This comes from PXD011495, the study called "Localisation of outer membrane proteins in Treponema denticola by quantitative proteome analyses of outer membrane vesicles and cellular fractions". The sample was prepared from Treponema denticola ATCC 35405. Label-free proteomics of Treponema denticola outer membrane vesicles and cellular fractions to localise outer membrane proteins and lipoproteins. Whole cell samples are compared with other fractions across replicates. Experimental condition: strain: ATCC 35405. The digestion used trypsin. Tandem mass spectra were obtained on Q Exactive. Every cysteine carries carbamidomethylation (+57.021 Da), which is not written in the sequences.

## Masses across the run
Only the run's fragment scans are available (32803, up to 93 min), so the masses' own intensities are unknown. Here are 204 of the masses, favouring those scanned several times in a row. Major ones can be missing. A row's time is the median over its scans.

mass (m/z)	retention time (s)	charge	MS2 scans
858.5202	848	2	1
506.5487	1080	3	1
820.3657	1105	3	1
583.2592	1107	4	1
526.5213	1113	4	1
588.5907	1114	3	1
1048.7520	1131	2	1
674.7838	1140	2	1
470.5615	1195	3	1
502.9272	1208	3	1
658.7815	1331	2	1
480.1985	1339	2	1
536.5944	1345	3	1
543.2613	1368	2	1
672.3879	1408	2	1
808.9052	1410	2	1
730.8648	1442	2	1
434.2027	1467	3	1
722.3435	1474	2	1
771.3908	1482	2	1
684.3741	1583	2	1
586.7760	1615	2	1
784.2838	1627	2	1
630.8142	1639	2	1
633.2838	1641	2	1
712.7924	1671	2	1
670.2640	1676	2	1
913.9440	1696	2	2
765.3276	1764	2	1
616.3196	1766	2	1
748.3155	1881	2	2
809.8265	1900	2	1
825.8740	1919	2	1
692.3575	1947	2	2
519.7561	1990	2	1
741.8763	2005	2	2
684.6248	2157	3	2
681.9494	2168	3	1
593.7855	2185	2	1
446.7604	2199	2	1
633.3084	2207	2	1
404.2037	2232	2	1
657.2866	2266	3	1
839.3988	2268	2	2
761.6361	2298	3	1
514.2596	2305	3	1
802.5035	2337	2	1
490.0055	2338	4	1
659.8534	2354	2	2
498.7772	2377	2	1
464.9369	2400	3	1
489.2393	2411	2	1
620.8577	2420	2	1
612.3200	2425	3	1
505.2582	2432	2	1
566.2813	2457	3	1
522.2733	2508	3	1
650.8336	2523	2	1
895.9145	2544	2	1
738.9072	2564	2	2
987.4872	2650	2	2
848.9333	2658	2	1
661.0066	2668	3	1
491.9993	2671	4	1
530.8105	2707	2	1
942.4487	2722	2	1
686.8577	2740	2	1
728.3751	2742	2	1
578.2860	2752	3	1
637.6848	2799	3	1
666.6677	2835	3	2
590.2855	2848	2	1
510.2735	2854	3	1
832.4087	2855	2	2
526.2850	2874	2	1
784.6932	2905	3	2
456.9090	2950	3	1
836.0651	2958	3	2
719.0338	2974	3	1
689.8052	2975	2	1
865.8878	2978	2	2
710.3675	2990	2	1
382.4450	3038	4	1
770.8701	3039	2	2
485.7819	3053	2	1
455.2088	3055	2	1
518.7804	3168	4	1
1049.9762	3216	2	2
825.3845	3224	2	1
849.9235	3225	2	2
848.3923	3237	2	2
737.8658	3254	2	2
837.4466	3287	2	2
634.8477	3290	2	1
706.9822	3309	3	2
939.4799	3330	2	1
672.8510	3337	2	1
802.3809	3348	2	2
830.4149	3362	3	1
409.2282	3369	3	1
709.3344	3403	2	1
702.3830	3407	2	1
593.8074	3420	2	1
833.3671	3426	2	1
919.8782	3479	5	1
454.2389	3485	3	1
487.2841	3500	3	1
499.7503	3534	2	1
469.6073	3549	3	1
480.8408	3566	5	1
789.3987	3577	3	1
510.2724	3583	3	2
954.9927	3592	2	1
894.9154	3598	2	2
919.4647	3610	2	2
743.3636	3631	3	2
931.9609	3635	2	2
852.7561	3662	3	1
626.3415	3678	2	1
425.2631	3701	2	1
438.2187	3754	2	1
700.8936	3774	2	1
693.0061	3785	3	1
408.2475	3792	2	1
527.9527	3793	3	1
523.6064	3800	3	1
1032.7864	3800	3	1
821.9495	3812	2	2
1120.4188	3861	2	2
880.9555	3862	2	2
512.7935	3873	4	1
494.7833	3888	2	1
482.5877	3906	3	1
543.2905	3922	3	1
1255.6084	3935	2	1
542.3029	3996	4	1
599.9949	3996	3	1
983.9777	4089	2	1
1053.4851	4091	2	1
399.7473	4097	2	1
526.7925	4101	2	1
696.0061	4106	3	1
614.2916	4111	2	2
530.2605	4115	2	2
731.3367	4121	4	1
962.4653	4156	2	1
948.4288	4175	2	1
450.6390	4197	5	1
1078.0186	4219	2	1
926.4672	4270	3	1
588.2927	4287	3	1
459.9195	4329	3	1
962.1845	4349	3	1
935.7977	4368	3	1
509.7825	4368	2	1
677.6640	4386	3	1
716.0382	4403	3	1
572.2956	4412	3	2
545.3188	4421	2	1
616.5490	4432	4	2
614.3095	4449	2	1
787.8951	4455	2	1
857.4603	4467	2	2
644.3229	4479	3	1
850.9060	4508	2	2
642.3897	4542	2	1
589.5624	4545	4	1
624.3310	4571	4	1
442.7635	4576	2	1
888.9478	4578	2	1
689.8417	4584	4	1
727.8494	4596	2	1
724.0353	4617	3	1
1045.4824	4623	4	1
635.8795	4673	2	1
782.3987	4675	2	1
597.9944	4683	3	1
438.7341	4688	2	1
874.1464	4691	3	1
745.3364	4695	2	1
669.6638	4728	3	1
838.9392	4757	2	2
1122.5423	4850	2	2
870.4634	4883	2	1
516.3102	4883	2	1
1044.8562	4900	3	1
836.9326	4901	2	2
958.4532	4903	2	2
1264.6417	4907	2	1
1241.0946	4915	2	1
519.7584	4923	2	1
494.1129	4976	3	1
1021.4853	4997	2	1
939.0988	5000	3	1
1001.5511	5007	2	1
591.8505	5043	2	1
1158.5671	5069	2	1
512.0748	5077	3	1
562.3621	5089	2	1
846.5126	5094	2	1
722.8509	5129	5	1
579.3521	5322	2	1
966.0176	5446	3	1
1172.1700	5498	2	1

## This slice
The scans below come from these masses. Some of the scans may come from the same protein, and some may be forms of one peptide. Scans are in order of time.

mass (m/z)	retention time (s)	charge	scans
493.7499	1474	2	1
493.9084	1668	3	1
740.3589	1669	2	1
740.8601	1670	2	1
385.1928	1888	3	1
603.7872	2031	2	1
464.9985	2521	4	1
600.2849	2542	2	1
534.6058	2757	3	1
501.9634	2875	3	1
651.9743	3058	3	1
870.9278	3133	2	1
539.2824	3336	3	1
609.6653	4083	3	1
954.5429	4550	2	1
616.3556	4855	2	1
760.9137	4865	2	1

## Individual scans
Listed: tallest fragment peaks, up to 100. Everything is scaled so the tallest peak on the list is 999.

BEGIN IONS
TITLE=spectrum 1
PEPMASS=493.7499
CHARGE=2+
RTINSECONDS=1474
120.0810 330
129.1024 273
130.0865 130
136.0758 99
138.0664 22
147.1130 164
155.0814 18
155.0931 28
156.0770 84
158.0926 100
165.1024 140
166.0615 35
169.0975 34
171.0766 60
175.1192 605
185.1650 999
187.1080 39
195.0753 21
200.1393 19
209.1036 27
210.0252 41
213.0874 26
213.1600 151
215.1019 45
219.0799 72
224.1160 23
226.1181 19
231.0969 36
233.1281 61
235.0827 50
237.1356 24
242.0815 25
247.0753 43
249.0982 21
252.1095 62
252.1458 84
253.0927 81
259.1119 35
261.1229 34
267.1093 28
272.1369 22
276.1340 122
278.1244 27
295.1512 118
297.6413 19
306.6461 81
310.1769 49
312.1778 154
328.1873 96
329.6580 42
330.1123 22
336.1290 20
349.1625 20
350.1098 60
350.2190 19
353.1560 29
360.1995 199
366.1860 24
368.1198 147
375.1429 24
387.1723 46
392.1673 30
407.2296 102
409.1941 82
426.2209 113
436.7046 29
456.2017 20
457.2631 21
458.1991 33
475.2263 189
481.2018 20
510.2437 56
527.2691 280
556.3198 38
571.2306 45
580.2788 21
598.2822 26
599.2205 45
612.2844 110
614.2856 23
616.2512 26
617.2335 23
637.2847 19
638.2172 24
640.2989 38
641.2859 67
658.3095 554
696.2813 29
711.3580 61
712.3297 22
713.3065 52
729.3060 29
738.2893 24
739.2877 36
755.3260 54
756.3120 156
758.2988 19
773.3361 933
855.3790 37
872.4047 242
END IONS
Peak annotations: y1 (175.1192) | y2 (312.1778) | y3 (426.2209) | y4 (527.2691) | y5 (658.3095) | y5²⁺ (329.6580) | y6 (773.3361) | y6²⁺ (387.1723) | y7 (872.4047) | y7²⁺ (436.7046) | b2 (213.1600) | b3 (328.1873) | y1-NH3 (158.0926) | y2-NH3 (295.1512) | y3-NH3 (409.1941) | y4-NH3 (510.2437) | y5-H2O (640.2989) | y5-NH3 (641.2859) | y6-H2O (755.3260) | y6-NH3 (756.3120) | y7-NH3 (855.3790) | b3-H2O (310.1769) | a2 (185.1650) | internal VD-CO (187.1080) | internal VD (215.1019) | internal DM-CO (219.0799) | internal NH-CO (224.1160) | internal DM (247.0753) | internal NH (252.1095) | internal TNH (353.1560)
Leading candidate: IVDMTNHR isolated at M+1
Reliability: 0.90
Next best: none in contention
Protein: ABC transporter, ATP-binding protein (TDE_1852, Q73LL0)

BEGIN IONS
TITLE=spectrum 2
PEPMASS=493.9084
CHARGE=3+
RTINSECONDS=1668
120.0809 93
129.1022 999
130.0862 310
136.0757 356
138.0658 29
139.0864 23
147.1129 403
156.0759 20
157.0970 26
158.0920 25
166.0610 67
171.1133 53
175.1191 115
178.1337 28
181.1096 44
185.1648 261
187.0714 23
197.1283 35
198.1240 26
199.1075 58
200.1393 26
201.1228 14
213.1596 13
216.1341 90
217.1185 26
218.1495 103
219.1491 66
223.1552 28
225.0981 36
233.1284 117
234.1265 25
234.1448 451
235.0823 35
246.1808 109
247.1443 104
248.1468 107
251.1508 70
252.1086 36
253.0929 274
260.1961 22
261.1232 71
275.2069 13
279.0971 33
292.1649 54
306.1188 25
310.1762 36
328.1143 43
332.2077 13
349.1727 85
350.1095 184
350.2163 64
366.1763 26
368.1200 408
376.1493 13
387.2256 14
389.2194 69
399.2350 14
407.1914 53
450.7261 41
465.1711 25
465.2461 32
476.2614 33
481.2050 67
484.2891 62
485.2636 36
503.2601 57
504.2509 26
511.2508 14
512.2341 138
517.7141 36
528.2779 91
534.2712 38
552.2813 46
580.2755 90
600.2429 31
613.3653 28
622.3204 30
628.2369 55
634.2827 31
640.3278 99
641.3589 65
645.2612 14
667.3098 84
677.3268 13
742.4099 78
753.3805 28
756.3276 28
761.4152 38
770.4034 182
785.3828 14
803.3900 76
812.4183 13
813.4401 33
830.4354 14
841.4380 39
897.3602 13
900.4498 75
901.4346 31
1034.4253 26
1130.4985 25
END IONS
Peak annotations: y1 (147.1129) | y2 (234.1448) | y3 (349.1727) | y4 (512.2341) | y5 (640.3278) | y6 (803.3900) | y7 (900.4498) | y7²⁺ (450.7261) | y9 (1130.4985) | y10²⁺ (634.2827) | b2 (213.1596) | b3 (350.2163) | b4 (465.2461) | b4²⁺ (233.1284) | b5 (580.2755) | b6 (677.3268) | b11²⁺ (667.3098) | y1-H2O (129.1022) | y1-NH3 (130.0862) | y2-H2O (216.1341) | y2-NH3 (217.1185) | y5-H2O (622.3204) | y6-H2O (785.3828) | b3-H2O (332.2077) | a2 (185.1648) | a5 (552.2813) | internal DDP (328.1143) | internal IHD (366.1763) | internal HDD (368.1200) | internal DPY (376.1493) | internal PYK (389.2194) | internal KYD (407.1914) | internal HDDP (465.1711) | internal IHDD (481.2050) | immonium Y (136.0757)
Leading candidate: VIHDDPYKYDSK
Reliability: 0.99
Next best: none in contention
Protein: Uncharacterized protein (TDE_2048, Q73L18)

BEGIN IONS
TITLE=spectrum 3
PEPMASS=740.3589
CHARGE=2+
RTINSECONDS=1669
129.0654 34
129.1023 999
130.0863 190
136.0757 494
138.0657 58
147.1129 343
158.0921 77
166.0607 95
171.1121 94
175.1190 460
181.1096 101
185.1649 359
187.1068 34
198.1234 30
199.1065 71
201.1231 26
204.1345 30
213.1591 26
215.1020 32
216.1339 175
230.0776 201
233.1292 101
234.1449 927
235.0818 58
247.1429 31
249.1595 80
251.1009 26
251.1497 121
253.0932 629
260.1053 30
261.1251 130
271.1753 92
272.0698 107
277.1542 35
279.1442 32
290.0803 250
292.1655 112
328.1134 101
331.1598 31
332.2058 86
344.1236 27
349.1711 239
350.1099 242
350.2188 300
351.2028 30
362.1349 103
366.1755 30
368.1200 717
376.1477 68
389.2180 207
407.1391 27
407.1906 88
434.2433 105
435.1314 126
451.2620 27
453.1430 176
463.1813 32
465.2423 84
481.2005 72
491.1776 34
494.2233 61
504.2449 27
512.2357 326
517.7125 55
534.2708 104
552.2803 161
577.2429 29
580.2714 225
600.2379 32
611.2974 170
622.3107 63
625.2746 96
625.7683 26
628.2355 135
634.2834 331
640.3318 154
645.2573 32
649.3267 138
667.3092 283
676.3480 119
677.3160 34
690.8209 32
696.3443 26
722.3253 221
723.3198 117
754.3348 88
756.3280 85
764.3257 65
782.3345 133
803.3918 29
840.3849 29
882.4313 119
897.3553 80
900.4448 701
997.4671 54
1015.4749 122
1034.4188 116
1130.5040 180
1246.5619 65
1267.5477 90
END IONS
Same neutral mass as scan 2, in a different charge state and at about the same time. The peaks in common include that scan's y2, y3, y4, y5, y6, y7, y9 and y10²⁺.
Peak annotations: y1 (147.1129) | y2 (234.1449) | y3 (349.1711) | y4 (512.2357) | y5 (640.3318) | y6 (803.3918) | y7 (900.4448) | y8 (1015.4749) | y9 (1130.5040) | y10 (1267.5477) | y10²⁺ (634.2834) | y11²⁺ (690.8209) | b2 (213.1591) | b3 (350.2188) | b4 (465.2423) | b5 (580.2714) | b6 (677.3160) | b7 (840.3849) | b10 (1246.5619) | b11²⁺ (667.3092) | y1-H2O (129.1023) | y1-NH3 (130.0863) | y2-H2O (216.1339) | y3-H2O (331.1598) | y4-H2O (494.2233) | y5-H2O (622.3107) | y7-H2O (882.4313) | y8-H2O (997.4671) | y10-H2O²⁺ (625.2746) | y10-NH3²⁺ (625.7683) | b3-H2O (332.2058) | a2 (185.1649) | a5 (552.2803) | a6 (649.3267) | internal PY-CO (233.1292) | internal IH (251.1497) | internal HD (253.0932) | internal PY (261.1251) | internal YK (292.1655) | internal DDP (328.1134) | internal IHD (366.1755) | internal HDD (368.1200) | internal DPY (376.1477) | internal PYK (389.2180) | internal KYD (407.1906) | internal IHDD (481.2005) | internal DDPY (491.1776) | internal DPYK (504.2449) | internal PYKYDS (754.3348) | immonium Y (136.0757)
Leading candidate: VIHDDPYKYDSK
Reliability: 0.99
Next best: none in contention
Protein: Uncharacterized protein (TDE_2048, Q73L18)

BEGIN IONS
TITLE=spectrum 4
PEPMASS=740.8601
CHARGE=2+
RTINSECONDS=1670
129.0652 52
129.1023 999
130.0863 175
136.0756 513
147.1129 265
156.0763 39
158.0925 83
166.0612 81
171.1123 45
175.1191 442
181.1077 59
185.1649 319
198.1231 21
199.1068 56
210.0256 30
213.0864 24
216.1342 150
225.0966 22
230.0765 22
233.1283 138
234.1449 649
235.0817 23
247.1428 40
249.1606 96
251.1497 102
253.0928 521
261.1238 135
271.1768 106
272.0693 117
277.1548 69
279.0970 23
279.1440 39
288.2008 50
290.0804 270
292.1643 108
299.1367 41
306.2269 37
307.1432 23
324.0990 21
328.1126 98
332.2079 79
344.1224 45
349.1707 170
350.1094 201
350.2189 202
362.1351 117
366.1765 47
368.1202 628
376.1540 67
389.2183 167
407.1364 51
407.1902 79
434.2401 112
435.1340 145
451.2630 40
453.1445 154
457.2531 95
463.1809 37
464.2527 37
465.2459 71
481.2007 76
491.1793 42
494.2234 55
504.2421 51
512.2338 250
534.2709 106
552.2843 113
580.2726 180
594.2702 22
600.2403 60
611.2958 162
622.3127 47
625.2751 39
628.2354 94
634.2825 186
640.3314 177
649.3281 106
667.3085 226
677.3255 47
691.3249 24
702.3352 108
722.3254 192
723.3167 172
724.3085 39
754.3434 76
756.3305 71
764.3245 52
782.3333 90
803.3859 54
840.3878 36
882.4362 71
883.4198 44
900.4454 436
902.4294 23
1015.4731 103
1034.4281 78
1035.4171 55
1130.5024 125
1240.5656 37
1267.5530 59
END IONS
Peak annotations: y1 (147.1129) | y2 (234.1449) | y3 (349.1707) | y4 (512.2338) | y5 (640.3314) | y6 (803.3859) | y7 (900.4454) | y8 (1015.4731) | y9 (1130.5024) | y10 (1267.5530) | y10²⁺ (634.2825) | b3 (350.2189) | b4 (465.2459) | b5 (580.2726) | b6 (677.3255) | b7 (840.3878) | b11²⁺ (667.3085) | y1-H2O (129.1023) | y1-NH3 (130.0863) | y2-H2O (216.1342) | y4-H2O (494.2234) | y7-H2O (882.4362) | y7-NH3 (883.4198) | y10-H2O²⁺ (625.2751) | b3-H2O (332.2079) | a2 (185.1649) | a6 (649.3281) | internal DDP (328.1126) | internal IHD (366.1765) | internal HDD (368.1202) | internal PYK (389.2183) | internal KYD (407.1902) | internal IHDD (481.2007) | internal DDPY (491.1793) | internal DPYK (504.2421) | internal PYKY (552.2843) | internal PYKYDS (754.3434) | immonium Y (136.0756)
Leading candidate: VIHDDPYKYDSK isolated at M+1
Reliability: 0.99
Next best: none in contention
Protein: Uncharacterized protein (TDE_2048, Q73L18)

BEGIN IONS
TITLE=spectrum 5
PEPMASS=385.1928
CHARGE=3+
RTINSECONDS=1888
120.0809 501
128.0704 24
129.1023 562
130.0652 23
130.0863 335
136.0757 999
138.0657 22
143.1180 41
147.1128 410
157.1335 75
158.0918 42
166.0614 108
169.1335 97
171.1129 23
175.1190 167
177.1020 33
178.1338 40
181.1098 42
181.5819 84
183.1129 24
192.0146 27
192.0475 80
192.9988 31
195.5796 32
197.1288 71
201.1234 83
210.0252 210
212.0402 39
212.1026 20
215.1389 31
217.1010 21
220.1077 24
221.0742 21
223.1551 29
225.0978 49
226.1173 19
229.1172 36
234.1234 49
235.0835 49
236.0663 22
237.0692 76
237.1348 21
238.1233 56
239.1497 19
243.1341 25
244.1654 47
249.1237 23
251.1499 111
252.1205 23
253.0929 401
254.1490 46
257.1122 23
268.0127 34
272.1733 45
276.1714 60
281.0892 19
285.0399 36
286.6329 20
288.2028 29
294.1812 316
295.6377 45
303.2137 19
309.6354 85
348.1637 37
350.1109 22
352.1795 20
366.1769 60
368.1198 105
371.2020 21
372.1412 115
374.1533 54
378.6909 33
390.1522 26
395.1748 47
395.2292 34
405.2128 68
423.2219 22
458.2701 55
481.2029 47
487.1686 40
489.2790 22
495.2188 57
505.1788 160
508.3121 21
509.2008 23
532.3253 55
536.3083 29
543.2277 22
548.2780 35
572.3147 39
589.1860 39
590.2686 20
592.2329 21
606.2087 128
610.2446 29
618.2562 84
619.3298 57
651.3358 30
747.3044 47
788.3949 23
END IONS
Peak annotations: y1 (147.1128) | y2 (294.1812) | y3 (423.2219) | y4 (536.3083) | y5 (651.3358) | y6 (788.3949) | b2 (251.1499) | b3 (366.1769) | b4²⁺ (252.1205) | b5²⁺ (309.6354) | y1-H2O (129.1023) | y1-NH3 (130.0863) | y2-H2O (276.1714) | y3-H2O (405.2128) | b3-H2O (348.1637) | a2 (223.1551) | internal DHD (368.1198) | internal HDH (390.1522) | internal DHDL (481.2029) | internal HDLE (495.2188) | internal HDHD (505.1788) | immonium F (120.0809)
Leading candidate: IHDHDLEFK
Reliability: 0.99
Next best: none in contention
Protein: Translation initiation factor IF-3 (infC, Q73KR1)

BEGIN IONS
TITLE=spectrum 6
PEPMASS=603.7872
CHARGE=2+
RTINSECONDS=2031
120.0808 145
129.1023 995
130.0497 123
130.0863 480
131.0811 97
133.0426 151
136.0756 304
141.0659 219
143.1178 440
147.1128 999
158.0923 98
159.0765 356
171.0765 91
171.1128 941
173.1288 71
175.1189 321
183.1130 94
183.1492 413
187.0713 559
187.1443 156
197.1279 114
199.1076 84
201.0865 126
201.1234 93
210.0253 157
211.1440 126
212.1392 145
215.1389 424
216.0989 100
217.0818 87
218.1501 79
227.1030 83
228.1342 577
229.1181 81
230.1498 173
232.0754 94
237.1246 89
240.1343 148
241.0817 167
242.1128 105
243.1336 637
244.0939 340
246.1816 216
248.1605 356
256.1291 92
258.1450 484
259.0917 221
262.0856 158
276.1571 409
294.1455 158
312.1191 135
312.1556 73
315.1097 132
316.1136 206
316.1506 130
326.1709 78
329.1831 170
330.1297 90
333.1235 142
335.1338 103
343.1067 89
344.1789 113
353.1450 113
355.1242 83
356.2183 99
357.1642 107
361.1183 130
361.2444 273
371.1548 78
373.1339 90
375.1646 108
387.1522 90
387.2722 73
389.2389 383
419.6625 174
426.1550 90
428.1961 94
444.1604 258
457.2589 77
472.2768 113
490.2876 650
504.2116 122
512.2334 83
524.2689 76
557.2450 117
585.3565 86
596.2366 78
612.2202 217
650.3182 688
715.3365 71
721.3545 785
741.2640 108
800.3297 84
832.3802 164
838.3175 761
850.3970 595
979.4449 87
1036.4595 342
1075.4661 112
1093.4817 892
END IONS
Peak annotations: y1 (147.1128) | y2 (276.1571) | y3 (389.2389) | y4 (490.2876) | y5 (650.3182) | y6 (721.3545) | y7 (850.3970) | y8 (979.4449) | y9 (1036.4595) | y10 (1093.4817) | b2 (171.1128) | b3 (228.1342) | y1-H2O (129.1023) | y1-NH3 (130.0863) | y2-H2O (258.1450) | y4-H2O (472.2768) | y7-H2O (832.3802) | y10-H2O (1075.4661) | b8-H2O (800.3297) | a2 (143.1178) | internal GGE (244.0939) | internal EEA-H2O (312.1191) | internal ACT-H2O (315.1097) | internal GEE (316.1136) | internal TLE-H2O (326.1709) | internal EEA (330.1297) | internal ACT (333.1235) | internal EAC-H2O (343.1067) | internal TLE (344.1789) | internal EAC (361.1183) | internal GGEE (373.1339) | internal GEEA (387.1522) | internal CTLE (504.2116) | immonium C(cam) (133.0426)
Leading candidate: LGGEEACTLEK
Reliability: 0.99
Next best: none in contention
Protein: Translation initiation factor IF-3 (infC, Q73KR1)

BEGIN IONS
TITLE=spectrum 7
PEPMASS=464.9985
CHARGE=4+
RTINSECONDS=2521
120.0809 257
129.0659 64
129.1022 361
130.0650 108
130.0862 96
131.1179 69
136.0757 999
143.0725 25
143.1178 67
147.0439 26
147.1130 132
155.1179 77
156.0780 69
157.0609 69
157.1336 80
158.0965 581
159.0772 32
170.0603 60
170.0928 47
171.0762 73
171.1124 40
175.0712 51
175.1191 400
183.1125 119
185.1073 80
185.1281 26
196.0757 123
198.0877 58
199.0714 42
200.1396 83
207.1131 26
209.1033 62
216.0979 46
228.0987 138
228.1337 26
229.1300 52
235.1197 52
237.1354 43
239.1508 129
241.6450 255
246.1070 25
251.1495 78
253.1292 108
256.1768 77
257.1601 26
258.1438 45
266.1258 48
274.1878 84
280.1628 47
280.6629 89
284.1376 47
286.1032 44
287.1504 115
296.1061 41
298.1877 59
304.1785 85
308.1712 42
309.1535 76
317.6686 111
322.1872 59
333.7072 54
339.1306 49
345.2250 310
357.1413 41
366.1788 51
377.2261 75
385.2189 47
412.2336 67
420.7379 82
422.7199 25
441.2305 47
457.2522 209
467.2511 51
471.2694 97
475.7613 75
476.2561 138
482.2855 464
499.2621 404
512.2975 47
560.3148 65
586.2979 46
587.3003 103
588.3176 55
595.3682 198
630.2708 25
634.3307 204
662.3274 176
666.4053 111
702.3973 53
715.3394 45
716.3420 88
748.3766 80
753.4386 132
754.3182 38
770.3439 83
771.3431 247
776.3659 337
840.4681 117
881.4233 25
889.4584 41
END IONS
Peak annotations: y1 (175.1191) | y2 (274.1878) | y3 (345.2250) | y4 (482.2855) | y4²⁺ (241.6450) | y5 (595.3682) | y5²⁺ (298.1877) | y6 (666.4053) | y6²⁺ (333.7072) | y7 (753.4386) | y7²⁺ (377.2261) | y8 (840.4681) | y8²⁺ (420.7379) | b2 (256.1768) | b3 (385.2189) | b4 (499.2621) | b5 (662.3274) | b6 (776.3659) | b7 (889.4584) | y2-NH3 (257.1601) | y9-H2O²⁺ (475.7613) | y9-NH3²⁺ (476.2561) | b2-NH3 (239.1508) | b2-NH3²⁺ (120.0809) | b13-NH3²⁺ (748.3766) | a4 (471.2694) | a5 (634.3307) | internal AV-CO (143.1178) | internal SS-H2O (157.0609) | internal AL-CO (157.1336) | internal SA (159.0772) | internal AV (171.1124) | internal SS (175.0712) | internal AL (185.1281) | internal QS-H2O (198.0877) | internal NI-CO (200.1396) | internal HA (209.1033) | internal QS (216.0979) | internal SSA-H2O (228.0987) | internal NI (228.1337) | internal SSA (246.1070) | internal LH (251.1495) | internal HAV (308.1712) | internal ALH (322.1872) | immonium Y (136.0757)
Leading candidate: VRENYNIQSSALHAVR
Reliability: 0.99
Next best: none in contention
Protein: Uncharacterized protein (TDE_2048, Q73L18)

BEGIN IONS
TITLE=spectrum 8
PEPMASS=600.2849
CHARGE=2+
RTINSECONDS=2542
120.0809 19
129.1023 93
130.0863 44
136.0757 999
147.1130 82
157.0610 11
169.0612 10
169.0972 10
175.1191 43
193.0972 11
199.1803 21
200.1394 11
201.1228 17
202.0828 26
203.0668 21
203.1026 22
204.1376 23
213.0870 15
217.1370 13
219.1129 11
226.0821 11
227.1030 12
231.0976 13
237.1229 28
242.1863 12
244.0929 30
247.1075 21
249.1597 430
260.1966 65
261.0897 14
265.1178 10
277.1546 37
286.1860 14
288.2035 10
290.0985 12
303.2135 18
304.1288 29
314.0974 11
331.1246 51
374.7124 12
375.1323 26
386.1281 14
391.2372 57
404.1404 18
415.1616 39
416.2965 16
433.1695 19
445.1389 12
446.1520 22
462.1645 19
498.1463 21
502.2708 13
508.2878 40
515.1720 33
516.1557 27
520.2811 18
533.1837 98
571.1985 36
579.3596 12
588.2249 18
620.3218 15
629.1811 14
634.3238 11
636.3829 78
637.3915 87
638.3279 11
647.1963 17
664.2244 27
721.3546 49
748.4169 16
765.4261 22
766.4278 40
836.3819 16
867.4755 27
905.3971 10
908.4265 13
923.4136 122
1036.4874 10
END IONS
Peak annotations: y1 (147.1130) | y2 (260.1966) | y3 (391.2372) | y4 (520.2811) | y5 (634.3238) | y6 (721.3546) | y7 (836.3819) | y8 (923.4136) | b2 (277.1546) | y1-H2O (129.1023) | y1-NH3 (130.0863) | y2-H2O (242.1863) | y4-H2O (502.2708) | y8-H2O (905.3971) | a2 (249.1597) | internal IS (201.1228) | internal SN (202.0828) | internal SD (203.0668) | internal NE-H2O (226.0821) | internal NE (244.0929) | internal EM (261.0897) | internal SDS (290.0985) | internal SNE (331.1246) | internal NEM (375.1323) | internal SDSN (404.1404) | internal DSNE (446.1520) | internal SNEM (462.1645) | immonium Y (136.0757)
Leading candidate: YISDSNEMLK
Reliability: 0.99
Next best: none in contention
Protein: Uncharacterized protein (TDE_2048, Q73L18)

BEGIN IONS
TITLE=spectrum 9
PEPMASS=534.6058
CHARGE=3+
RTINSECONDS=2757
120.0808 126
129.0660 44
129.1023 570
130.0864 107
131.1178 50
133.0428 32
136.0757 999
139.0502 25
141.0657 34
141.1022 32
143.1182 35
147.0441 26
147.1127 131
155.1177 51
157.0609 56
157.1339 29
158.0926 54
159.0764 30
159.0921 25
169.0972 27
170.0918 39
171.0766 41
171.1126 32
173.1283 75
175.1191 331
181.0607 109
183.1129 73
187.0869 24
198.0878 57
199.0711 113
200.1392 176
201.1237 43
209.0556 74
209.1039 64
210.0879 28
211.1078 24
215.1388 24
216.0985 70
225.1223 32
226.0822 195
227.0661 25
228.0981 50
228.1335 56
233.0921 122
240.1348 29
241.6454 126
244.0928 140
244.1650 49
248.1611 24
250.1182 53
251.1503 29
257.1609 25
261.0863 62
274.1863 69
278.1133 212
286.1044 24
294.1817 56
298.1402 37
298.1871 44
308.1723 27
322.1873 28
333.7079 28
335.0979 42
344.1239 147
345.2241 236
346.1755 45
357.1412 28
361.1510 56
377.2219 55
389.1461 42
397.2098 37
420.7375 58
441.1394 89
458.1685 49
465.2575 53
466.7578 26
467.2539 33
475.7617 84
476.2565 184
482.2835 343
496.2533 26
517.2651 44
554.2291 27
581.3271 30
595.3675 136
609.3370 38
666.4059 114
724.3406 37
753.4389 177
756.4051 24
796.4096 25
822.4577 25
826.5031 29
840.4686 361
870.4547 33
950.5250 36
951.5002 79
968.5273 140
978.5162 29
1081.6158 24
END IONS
Relative to scan 7, this peptide measures about 255.17 Da lighter. The peaks in common include scan 7's y5, y5²⁺, y6, y6²⁺, y7, y7²⁺, y8 and y8²⁺. Moved by the same mass: scan 7's b4 to 244.0928 (b2 here).
Peak annotations: y1 (175.1191) | y2 (274.1863) | y3 (345.2241) | y4 (482.2835) | y4²⁺ (241.6454) | y5 (595.3675) | y5²⁺ (298.1871) | y6 (666.4059) | y6²⁺ (333.7079) | y7 (753.4389) | y7²⁺ (377.2219) | y8 (840.4686) | y8²⁺ (420.7375) | y9 (968.5273) | y10 (1081.6158) | b2 (244.0928) | y1-NH3 (158.0926) | y2-NH3 (257.1609) | y4-NH3 (465.2575) | y8-H2O (822.4577) | y9-H2O (950.5250) | y9-NH3 (951.5002) | y9-H2O²⁺ (475.7617) | y9-NH3²⁺ (476.2565) | b2-H2O (226.0822) | b2-NH3 (227.0661) | b3-H2O (389.1461) | a2 (216.0985) | internal SA-H2O (141.0657) | internal AV-CO (143.1182) | internal SA (159.0764) | internal AV (171.1126) | internal NI-CO (200.1392) | internal HA (209.1039) | internal NI (228.1335) | internal NY-CO (250.1182) | internal LH (251.1503) | internal NY (278.1133) | internal HAV (308.1723) | internal ALH (322.1873) | immonium Y (136.0757)
Leading candidate: ENYNIQSSALHAVR
Reliability: 0.99
Next best: none in contention
Protein: Uncharacterized protein (TDE_2048, Q73L18)

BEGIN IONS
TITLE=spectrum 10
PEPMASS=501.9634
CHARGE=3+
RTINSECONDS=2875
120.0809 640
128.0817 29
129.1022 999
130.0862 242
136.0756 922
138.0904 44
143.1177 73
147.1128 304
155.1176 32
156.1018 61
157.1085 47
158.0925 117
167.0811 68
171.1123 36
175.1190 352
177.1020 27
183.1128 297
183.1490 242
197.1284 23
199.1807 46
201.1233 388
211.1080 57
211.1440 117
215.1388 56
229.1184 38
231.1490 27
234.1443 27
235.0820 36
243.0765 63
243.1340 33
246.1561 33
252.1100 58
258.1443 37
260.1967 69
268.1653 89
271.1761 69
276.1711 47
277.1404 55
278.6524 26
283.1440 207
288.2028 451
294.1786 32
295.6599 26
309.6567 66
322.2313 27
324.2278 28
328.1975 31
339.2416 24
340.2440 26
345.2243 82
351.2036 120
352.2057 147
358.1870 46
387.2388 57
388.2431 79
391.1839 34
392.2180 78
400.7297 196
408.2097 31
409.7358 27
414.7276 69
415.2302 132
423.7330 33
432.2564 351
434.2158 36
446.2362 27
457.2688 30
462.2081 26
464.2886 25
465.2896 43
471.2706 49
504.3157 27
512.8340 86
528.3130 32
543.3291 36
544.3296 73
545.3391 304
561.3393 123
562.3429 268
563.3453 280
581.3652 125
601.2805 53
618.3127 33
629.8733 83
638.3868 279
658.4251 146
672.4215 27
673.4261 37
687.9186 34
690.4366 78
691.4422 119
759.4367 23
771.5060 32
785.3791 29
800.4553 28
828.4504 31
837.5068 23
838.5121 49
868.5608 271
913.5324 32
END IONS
Peak annotations: y1 (175.1190) | y2 (288.2028) | y3 (345.2243) | y4 (432.2564) | y5 (545.3391) | y6 (658.4251) | y7 (771.5060) | y8 (868.5608) | y9²⁺ (512.8340) | y10²⁺ (581.3652) | y11²⁺ (638.3868) | y12²⁺ (687.9186) | b2 (229.1184) | b7²⁺ (423.7330) | y1-H2O (157.1085) | y1-NH3 (158.0925) | y2-NH3 (271.1761) | y3-NH3 (328.1975) | y4-NH3 (415.2302) | y5-NH3 (528.3130) | y11-NH3²⁺ (629.8733) | b2-H2O (211.1080) | b4-H2O (462.2081) | b5-H2O (618.3127) | b5-H2O²⁺ (309.6567) | b6-H2O²⁺ (358.1870) | b7-H2O (828.4504) | b7-H2O²⁺ (414.7276) | b8-H2O²⁺ (471.2706) | a2 (201.1233) | internal ISG (258.1443) | internal PIL (324.2278) | internal NHR (408.2097)
Leading candidate: EVNHRPILISGLR
Reliability: 0.99
Next best: none in contention
Protein: Uncharacterized protein (TDE_2048, Q73L18)

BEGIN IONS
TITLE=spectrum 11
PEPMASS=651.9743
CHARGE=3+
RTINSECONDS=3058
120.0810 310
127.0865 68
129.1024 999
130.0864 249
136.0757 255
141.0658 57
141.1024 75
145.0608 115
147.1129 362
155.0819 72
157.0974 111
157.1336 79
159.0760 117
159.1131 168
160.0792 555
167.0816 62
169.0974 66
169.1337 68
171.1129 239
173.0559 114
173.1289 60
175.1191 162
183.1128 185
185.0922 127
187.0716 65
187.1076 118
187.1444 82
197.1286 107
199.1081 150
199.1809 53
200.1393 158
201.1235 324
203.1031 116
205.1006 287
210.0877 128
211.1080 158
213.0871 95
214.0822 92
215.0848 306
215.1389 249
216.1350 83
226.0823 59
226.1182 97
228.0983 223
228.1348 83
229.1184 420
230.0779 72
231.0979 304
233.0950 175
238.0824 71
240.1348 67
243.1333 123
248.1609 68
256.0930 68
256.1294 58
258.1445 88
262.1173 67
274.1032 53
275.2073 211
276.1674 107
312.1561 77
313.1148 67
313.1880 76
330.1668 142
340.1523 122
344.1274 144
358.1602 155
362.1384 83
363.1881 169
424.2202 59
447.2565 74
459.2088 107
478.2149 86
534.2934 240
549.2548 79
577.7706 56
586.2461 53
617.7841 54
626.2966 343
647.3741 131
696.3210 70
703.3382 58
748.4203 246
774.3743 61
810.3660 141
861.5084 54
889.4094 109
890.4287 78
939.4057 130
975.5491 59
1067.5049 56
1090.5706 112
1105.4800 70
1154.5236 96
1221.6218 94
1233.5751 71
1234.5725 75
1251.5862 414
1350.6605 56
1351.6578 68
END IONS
Peak annotations: y1 (147.1129) | y3 (363.1881) | y4 (478.2149) | y5 (549.2548) | y6 (696.3210) | y7 (810.3660) | y8 (939.4057) | y9 (1067.5049) | y10 (1154.5236) | y10²⁺ (577.7706) | y11 (1251.5862) | y11²⁺ (626.2966) | b2 (233.0950) | b3 (362.1384) | b6 (703.3382) | y1-H2O (129.1024) | y1-NH3 (130.0864) | y2-H2O (258.1445) | y4-NH3²⁺ (231.0979) | y6-NH3²⁺ (340.1523) | y11-H2O (1233.5751) | y11-NH3²⁺ (617.7841) | b2-H2O (215.0848) | b3-H2O (344.1274) | a2 (205.1006) | internal ADS-H2O (256.0930) | internal ADS (274.1032) | internal TEV-H2O (312.1561) | internal PSK (313.1880) | internal TEV (330.1668) | internal EVE (358.1602) | internal TEVE (459.2088) | immonium F (120.0810) | y11-H2O 13C (1234.5725)
Leading candidate: MTEVEIPSKENFADSEK
Reliability: 0.99
Next best: none in contention
Protein: Uncharacterized protein (TDE_2048, Q73L18)

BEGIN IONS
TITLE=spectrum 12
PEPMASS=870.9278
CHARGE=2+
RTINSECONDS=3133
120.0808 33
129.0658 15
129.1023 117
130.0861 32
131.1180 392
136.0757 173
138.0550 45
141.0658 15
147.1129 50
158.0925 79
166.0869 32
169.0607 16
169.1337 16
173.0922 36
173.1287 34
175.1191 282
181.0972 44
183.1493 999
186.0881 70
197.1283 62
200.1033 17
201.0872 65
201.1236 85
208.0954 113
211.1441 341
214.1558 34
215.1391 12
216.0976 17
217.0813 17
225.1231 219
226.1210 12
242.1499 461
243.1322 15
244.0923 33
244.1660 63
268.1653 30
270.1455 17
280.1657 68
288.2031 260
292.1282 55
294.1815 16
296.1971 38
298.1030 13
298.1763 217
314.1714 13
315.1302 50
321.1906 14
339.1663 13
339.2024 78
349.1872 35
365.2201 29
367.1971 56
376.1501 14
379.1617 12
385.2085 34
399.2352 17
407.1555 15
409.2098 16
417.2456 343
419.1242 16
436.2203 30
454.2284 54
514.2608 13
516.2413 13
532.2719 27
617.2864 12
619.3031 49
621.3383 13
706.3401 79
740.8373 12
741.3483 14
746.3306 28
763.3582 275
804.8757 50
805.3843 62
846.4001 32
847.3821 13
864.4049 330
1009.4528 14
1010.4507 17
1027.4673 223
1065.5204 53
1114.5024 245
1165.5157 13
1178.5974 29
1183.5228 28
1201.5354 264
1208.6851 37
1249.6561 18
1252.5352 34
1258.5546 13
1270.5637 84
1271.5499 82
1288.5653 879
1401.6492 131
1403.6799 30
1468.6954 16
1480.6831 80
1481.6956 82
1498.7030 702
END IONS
Peak annotations: y1 (175.1191) | y2 (288.2031) | y3 (417.2456) | y4 (532.2719) | y5 (619.3031) | y6 (706.3401) | y7 (763.3582) | y8 (864.4049) | y9 (1027.4673) | y10 (1114.5024) | y11 (1201.5354) | y12 (1288.5653) | y13 (1401.6492) | y14 (1498.7030) | b2 (242.1499) | b3 (339.2024) | y1-NH3 (158.0925) | y3-H2O (399.2352) | y4-H2O (514.2608) | y7-NH3 (746.3306) | y8-H2O (846.4001) | y8-NH3 (847.3821) | y9-H2O (1009.4528) | y9-NH3 (1010.4507) | y11-H2O (1183.5228) | y12-H2O (1270.5637) | y12-NH3 (1271.5499) | y14-H2O (1480.6831) | y14-NH3²⁺ (741.3483) | y15-H2O²⁺ (804.8757) | b2-NH3 (225.1231) | b3-H2O (321.1906) | a2 (214.1558) | internal IS-CO (173.1287) | internal PI-CO (183.1493) | internal IS (201.1236) | internal PI (211.1441) | internal EL-CO (215.1391) | internal EL (243.1322) | internal PIS-H2O (280.1657) | internal PIS (298.1763) | internal PISS (385.2085) | immonium Y (136.0757) | y15-H2O²⁺ 13C (805.3843) | y14-H2O 13C (1481.6956)
Leading candidate: IQPISSSYTGSSDELR isolated at M+1
Reliability: 0.90
Next best: none in contention
Protein: TPR domain protein (TDE_2116, Q73KV1)

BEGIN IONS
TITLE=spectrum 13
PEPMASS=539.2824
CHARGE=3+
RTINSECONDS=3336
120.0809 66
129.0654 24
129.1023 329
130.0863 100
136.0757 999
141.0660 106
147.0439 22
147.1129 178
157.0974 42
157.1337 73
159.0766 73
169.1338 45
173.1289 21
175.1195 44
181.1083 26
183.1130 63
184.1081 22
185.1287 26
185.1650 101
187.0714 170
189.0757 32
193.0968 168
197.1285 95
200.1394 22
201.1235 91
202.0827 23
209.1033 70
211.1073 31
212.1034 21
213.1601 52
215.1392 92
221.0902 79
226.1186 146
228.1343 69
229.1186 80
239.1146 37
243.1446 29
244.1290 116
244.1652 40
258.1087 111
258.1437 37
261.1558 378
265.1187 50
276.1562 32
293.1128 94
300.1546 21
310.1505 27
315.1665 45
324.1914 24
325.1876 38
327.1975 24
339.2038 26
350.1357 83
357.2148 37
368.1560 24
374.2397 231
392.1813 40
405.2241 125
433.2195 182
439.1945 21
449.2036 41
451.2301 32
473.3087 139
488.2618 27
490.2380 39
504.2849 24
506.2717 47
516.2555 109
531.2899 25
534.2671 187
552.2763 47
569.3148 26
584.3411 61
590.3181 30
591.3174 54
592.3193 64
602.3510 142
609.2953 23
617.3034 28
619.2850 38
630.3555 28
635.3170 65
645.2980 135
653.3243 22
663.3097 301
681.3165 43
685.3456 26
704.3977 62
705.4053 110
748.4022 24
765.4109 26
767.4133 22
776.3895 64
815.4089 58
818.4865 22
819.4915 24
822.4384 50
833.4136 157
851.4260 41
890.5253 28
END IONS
Peak annotations: y1 (147.1129) | y2 (261.1558) | y3 (374.2397) | y4 (473.3087) | y5 (602.3510) | y6 (765.4109) | y7 (822.4384) | b4 (451.2301) | b4²⁺ (226.1186) | b5 (552.2763) | b6 (681.3165) | b8 (851.4260) | y1-H2O (129.1023) | y1-NH3 (130.0863) | y2-H2O (243.1446) | y2-NH3 (244.1290) | y3-NH3 (357.2148) | y5-H2O (584.3411) | b4-H2O (433.2195) | b5-H2O (534.2671) | b6-H2O (663.3097) | b7-H2O (776.3895) | b8-H2O (833.4136) | a2 (215.1392) | a6 (653.3243) | internal LA-CO (157.1337) | internal AH-CO (181.1083) | internal LA (185.1287) | internal VL-CO (185.1650) | internal GY-CO (193.0968) | internal LN-CO (200.1394) | internal EV-CO (201.1235) | internal AH (209.1033) | internal EV-H2O (211.1073) | internal VL (213.1601) | internal GY (221.0902) | internal LN (228.1343) | internal EV (229.1186) | internal HT (239.1146) | internal YE-CO (265.1187) | internal YE (293.1128) | internal ELG (300.1546) | internal AHT (310.1505) | internal GYE (350.1357) | internal HTE (368.1560) | internal YEV (392.1813) | internal AHTE (439.1945) | internal GYEV (449.2036) | immonium Y (136.0757)
Leading candidate: ELAHTELGYEVLNK
Reliability: 0.99
Next best: none in contention
Protein: Translation initiation factor IF-3 (infC, Q73KR1)

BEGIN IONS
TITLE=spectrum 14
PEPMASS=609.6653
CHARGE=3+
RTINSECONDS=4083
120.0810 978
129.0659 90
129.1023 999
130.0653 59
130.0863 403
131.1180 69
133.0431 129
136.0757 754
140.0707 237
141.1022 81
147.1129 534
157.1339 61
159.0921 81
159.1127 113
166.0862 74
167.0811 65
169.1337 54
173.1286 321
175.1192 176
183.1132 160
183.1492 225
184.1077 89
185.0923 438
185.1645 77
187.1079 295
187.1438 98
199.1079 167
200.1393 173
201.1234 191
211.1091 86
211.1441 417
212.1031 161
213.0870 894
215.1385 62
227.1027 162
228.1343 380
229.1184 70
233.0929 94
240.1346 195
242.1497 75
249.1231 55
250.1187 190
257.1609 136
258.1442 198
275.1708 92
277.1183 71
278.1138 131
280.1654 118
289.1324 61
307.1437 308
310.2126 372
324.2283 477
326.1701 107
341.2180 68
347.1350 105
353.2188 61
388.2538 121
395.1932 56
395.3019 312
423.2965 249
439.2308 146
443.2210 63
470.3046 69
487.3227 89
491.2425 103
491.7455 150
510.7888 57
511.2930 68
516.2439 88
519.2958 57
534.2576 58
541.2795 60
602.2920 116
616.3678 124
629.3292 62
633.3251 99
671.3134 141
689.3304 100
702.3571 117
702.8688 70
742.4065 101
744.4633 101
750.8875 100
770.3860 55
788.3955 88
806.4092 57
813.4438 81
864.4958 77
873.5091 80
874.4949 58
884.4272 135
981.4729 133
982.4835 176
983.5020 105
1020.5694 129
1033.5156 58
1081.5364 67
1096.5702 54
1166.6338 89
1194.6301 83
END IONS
Peak annotations: y1 (147.1129) | y2 (275.1708) | y3 (388.2538) | y4 (487.3227) | y5 (616.3678) | y6 (744.4633) | y7 (873.5091) | y8 (1020.5694) | y8²⁺ (510.7888) | y12²⁺ (742.4065) | b7 (806.4092) | y1-H2O (129.1023) | y1-NH3 (130.0863) | y2-H2O (257.1609) | y2-NH3 (258.1442) | y4-NH3 (470.3046) | b2-H2O (212.1031) | b2-NH3 (213.0870) | b3-NH3 (326.1701) | b4-H2O (439.2308) | b5-H2O (602.2920) | b6-H2O (689.3304) | b7-H2O (788.3955) | internal VLQ (341.2180) | internal FEKE (534.2576) | immonium F (120.0810) | immonium Y (136.0757) | y8²⁺ 13C (511.2930)
Leading candidate: QTINYSVFEKEVLQK isolated at M+1
Reliability: 0.99
Next best: none in contention
Protein: Uncharacterized protein (TDE_2048, Q73L18)

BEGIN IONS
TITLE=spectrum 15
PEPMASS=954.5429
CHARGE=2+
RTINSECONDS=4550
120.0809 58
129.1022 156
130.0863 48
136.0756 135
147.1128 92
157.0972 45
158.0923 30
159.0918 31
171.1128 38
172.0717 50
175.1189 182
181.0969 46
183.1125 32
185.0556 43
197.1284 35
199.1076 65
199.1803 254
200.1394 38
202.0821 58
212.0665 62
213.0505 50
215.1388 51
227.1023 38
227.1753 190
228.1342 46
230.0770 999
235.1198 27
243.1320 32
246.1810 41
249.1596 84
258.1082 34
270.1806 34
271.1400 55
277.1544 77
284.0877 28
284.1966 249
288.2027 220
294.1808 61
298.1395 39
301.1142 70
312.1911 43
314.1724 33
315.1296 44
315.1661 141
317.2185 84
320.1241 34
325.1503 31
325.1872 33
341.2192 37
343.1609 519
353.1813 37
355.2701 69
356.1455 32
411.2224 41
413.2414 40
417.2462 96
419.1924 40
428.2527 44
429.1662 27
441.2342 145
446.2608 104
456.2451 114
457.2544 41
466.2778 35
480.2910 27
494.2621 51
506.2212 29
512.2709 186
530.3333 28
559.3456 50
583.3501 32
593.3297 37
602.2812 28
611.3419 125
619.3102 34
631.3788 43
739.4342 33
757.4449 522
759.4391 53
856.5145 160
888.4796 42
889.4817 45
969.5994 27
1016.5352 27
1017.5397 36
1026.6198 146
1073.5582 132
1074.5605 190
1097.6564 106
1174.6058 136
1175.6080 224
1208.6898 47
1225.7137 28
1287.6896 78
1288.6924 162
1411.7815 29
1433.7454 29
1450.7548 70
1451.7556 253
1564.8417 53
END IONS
Peak annotations: y1 (147.1128) | y2 (246.1810) | y3 (317.2185) | y4 (446.2608) | y5 (559.3456) | y7 (757.4449) | y8 (856.5145) | y9 (969.5994) | y10 (1026.6198) | y11 (1097.6564) | y12 (1225.7137) | y14 (1411.7815) | b2 (227.1753) | b3 (284.1966) | y1-H2O (129.1022) | y1-NH3 (130.0863) | y4-H2O (428.2527) | y7-H2O (739.4342) | y12-NH3 (1208.6898) | y18-NH3²⁺ (889.4817) | a2 (199.1803) | internal IGV (270.1806) | internal GVN (271.1400) | internal PTI-H2O (294.1808) | internal NGE (301.1142) | internal PTI (312.1911) | internal IEA (314.1724) | internal GEQ (315.1296) | internal AGIV (341.2192) | internal IEAV (413.2414) | internal PTIE (441.2342) | internal PTIEA (512.2709) | internal PTIEAV (611.3419)
Leading candidate: LIGVNGEQAGIVPTIEAVK
Reliability: 0.99
Next best: none in contention
Protein: Translation initiation factor IF-3 (infC, Q73KR1)

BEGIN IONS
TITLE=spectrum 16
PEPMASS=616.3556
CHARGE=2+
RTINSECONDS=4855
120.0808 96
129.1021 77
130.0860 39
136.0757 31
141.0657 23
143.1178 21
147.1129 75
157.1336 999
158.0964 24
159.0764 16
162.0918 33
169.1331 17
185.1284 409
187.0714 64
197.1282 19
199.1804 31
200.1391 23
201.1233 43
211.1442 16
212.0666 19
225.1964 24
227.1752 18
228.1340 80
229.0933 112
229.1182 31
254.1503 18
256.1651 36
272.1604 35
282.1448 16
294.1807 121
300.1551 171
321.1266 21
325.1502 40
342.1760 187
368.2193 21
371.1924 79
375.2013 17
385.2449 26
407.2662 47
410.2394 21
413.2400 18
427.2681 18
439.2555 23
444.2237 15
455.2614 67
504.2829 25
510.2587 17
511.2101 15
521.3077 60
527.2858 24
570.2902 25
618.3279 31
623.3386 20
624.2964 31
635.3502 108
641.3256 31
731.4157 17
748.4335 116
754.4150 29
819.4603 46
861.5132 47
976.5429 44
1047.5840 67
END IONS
Peak annotations: y1 (147.1129) | y2 (294.1807) | y3 (407.2662) | y4 (521.3077) | y5 (635.3502) | y6 (748.4335) | y7 (861.5132) | y8 (976.5429) | y9 (1047.5840) | b2 (185.1284) | b3 (256.1651) | b4 (371.1924) | y1-H2O (129.1021) | y1-NH3 (130.0860) | y4-NH3 (504.2829) | y5-NH3 (618.3279) | a2 (157.1336) | internal AD-CO (159.0764) | internal AD (187.0714) | internal II-CO (199.1804) | internal IN-CO (200.1391) | internal DI-CO (201.1233) | internal II (227.1752) | internal IN (228.1340) | internal NN (229.0933) | internal DI (229.1182) | internal IAD (300.1551) | internal INN (342.1760) | internal NLF (375.2013) | internal IADI (413.2400) | internal IINN (455.2614) | immonium F (120.0808)
Leading candidate: AIADIINNLFK
Reliability: 0.99
Next best: none in contention
Protein: Uncharacterized protein (TDE_2048, Q73L18)

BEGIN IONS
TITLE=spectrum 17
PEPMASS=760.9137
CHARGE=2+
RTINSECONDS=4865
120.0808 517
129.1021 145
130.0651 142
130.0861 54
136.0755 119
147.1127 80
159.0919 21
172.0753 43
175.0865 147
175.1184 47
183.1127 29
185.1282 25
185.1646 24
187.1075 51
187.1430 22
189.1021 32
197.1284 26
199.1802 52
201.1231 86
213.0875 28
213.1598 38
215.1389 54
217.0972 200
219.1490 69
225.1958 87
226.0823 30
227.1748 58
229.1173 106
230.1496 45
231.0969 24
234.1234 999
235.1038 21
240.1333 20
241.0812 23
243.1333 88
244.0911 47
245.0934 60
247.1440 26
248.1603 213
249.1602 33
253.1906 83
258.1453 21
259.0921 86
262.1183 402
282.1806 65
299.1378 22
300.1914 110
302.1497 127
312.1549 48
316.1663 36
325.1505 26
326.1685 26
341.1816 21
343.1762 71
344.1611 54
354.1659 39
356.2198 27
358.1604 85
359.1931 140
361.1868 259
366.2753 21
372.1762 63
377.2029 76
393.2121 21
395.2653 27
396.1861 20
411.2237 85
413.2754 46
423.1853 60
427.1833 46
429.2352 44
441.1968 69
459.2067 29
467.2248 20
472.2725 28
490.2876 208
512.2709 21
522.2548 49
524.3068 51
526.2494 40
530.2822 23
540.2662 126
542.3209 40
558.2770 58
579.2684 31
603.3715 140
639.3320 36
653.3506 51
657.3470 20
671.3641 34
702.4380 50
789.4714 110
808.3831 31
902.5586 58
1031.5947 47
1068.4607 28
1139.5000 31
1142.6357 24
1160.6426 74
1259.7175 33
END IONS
Peak annotations: y1 (147.1127) | y2 (248.1603) | y3 (377.2029) | y4 (490.2876) | y5 (603.3715) | y6 (702.4380) | y7 (789.4714) | y8 (902.5586) | y9 (1031.5947) | y10 (1160.6426) | y11 (1259.7175) | b2 (262.1183) | b3 (361.1868) | y1-H2O (129.1021) | y1-NH3 (130.0861) | y2-H2O (230.1496) | y3-H2O (359.1931) | y4-H2O (472.2725) | y10-H2O (1142.6357) | b2-NH3 (245.0934) | b3-H2O (343.1762) | b3-NH3 (344.1611) | a2 (234.1234) | internal LS-H2O (183.1127) | internal VI-CO (185.1646) | internal SV (187.1075) | internal IL-CO (199.1802) | internal LS (201.1231) | internal ET-H2O (213.0875) | internal VI (213.1598) | internal EL-CO (215.1389) | internal FV-CO (219.1490) | internal IL (227.1748) | internal VE (229.1173) | internal ET (231.0969) | internal EE-H2O (241.0812) | internal EL (243.1333) | internal FV (247.1440) | internal EE (259.0921) | internal LSV-H2O (282.1806) | internal LSV (300.1914) | internal EEL-H2O (354.1659) | internal ILE (356.2198) | internal VEE (358.1604) | internal EEL (372.1762) | internal LSVI (413.2754) | internal ELSV (429.2352) | internal EELS (459.2067) | immonium F (120.0808)
Leading candidate: NFVEELSVILETK
Reliability: 0.99
Next best: none in contention
Protein: Uncharacterized protein (TDE_2048, Q73L18)

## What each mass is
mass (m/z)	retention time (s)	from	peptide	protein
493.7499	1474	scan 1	IVDMTNHR isolated at M+1	ABC transporter, ATP-binding protein (Q73LL0)
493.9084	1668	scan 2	VIHDDPYKYDSK	Uncharacterized protein (Q73L18)
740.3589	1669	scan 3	VIHDDPYKYDSK	Uncharacterized protein (Q73L18)
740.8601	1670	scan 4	VIHDDPYKYDSK isolated at M+1	Uncharacterized protein (Q73L18)
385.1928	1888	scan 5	IHDHDLEFK	infC
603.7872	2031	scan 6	LGGEEACTLEK	infC
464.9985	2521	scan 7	VRENYNIQSSALHAVR	Uncharacterized protein (Q73L18)
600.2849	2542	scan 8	YISDSNEMLK	Uncharacterized protein (Q73L18)
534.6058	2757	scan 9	ENYNIQSSALHAVR	Uncharacterized protein (Q73L18)
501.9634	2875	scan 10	EVNHRPILISGLR	Uncharacterized protein (Q73L18)
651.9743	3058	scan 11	MTEVEIPSKENFADSEK	Uncharacterized protein (Q73L18)
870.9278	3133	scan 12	IQPISSSYTGSSDELR isolated at M+1	TPR domain protein (Q73KV1)
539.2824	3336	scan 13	ELAHTELGYEVLNK	infC
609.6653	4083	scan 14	QTINYSVFEKEVLQK isolated at M+1	Uncharacterized protein (Q73L18)
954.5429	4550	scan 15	LIGVNGEQAGIVPTIEAVK	infC
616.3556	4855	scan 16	AIADIINNLFK	Uncharacterized protein (Q73L18)
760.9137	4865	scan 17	NFVEELSVILETK	Uncharacterized protein (Q73L18)

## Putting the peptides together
- Scans 2, 3, 4, 7, 8, 9, 10, 11, 14, 16 and 17: 9 peptides of Uncharacterized protein (TDE_2048, Q73L18). These scans cover residues 6-18, 30-45, 53-81, 141-151, 273-285, 351-365 and 398-407 of its 467 residues.
- Scans 5, 6, 13 and 15: 4 peptides of Translation initiation factor IF-3 (infC, Q73KR1). These scans cover residues 20-38, 96-104, 128-141 and 146-156 of its 175 residues.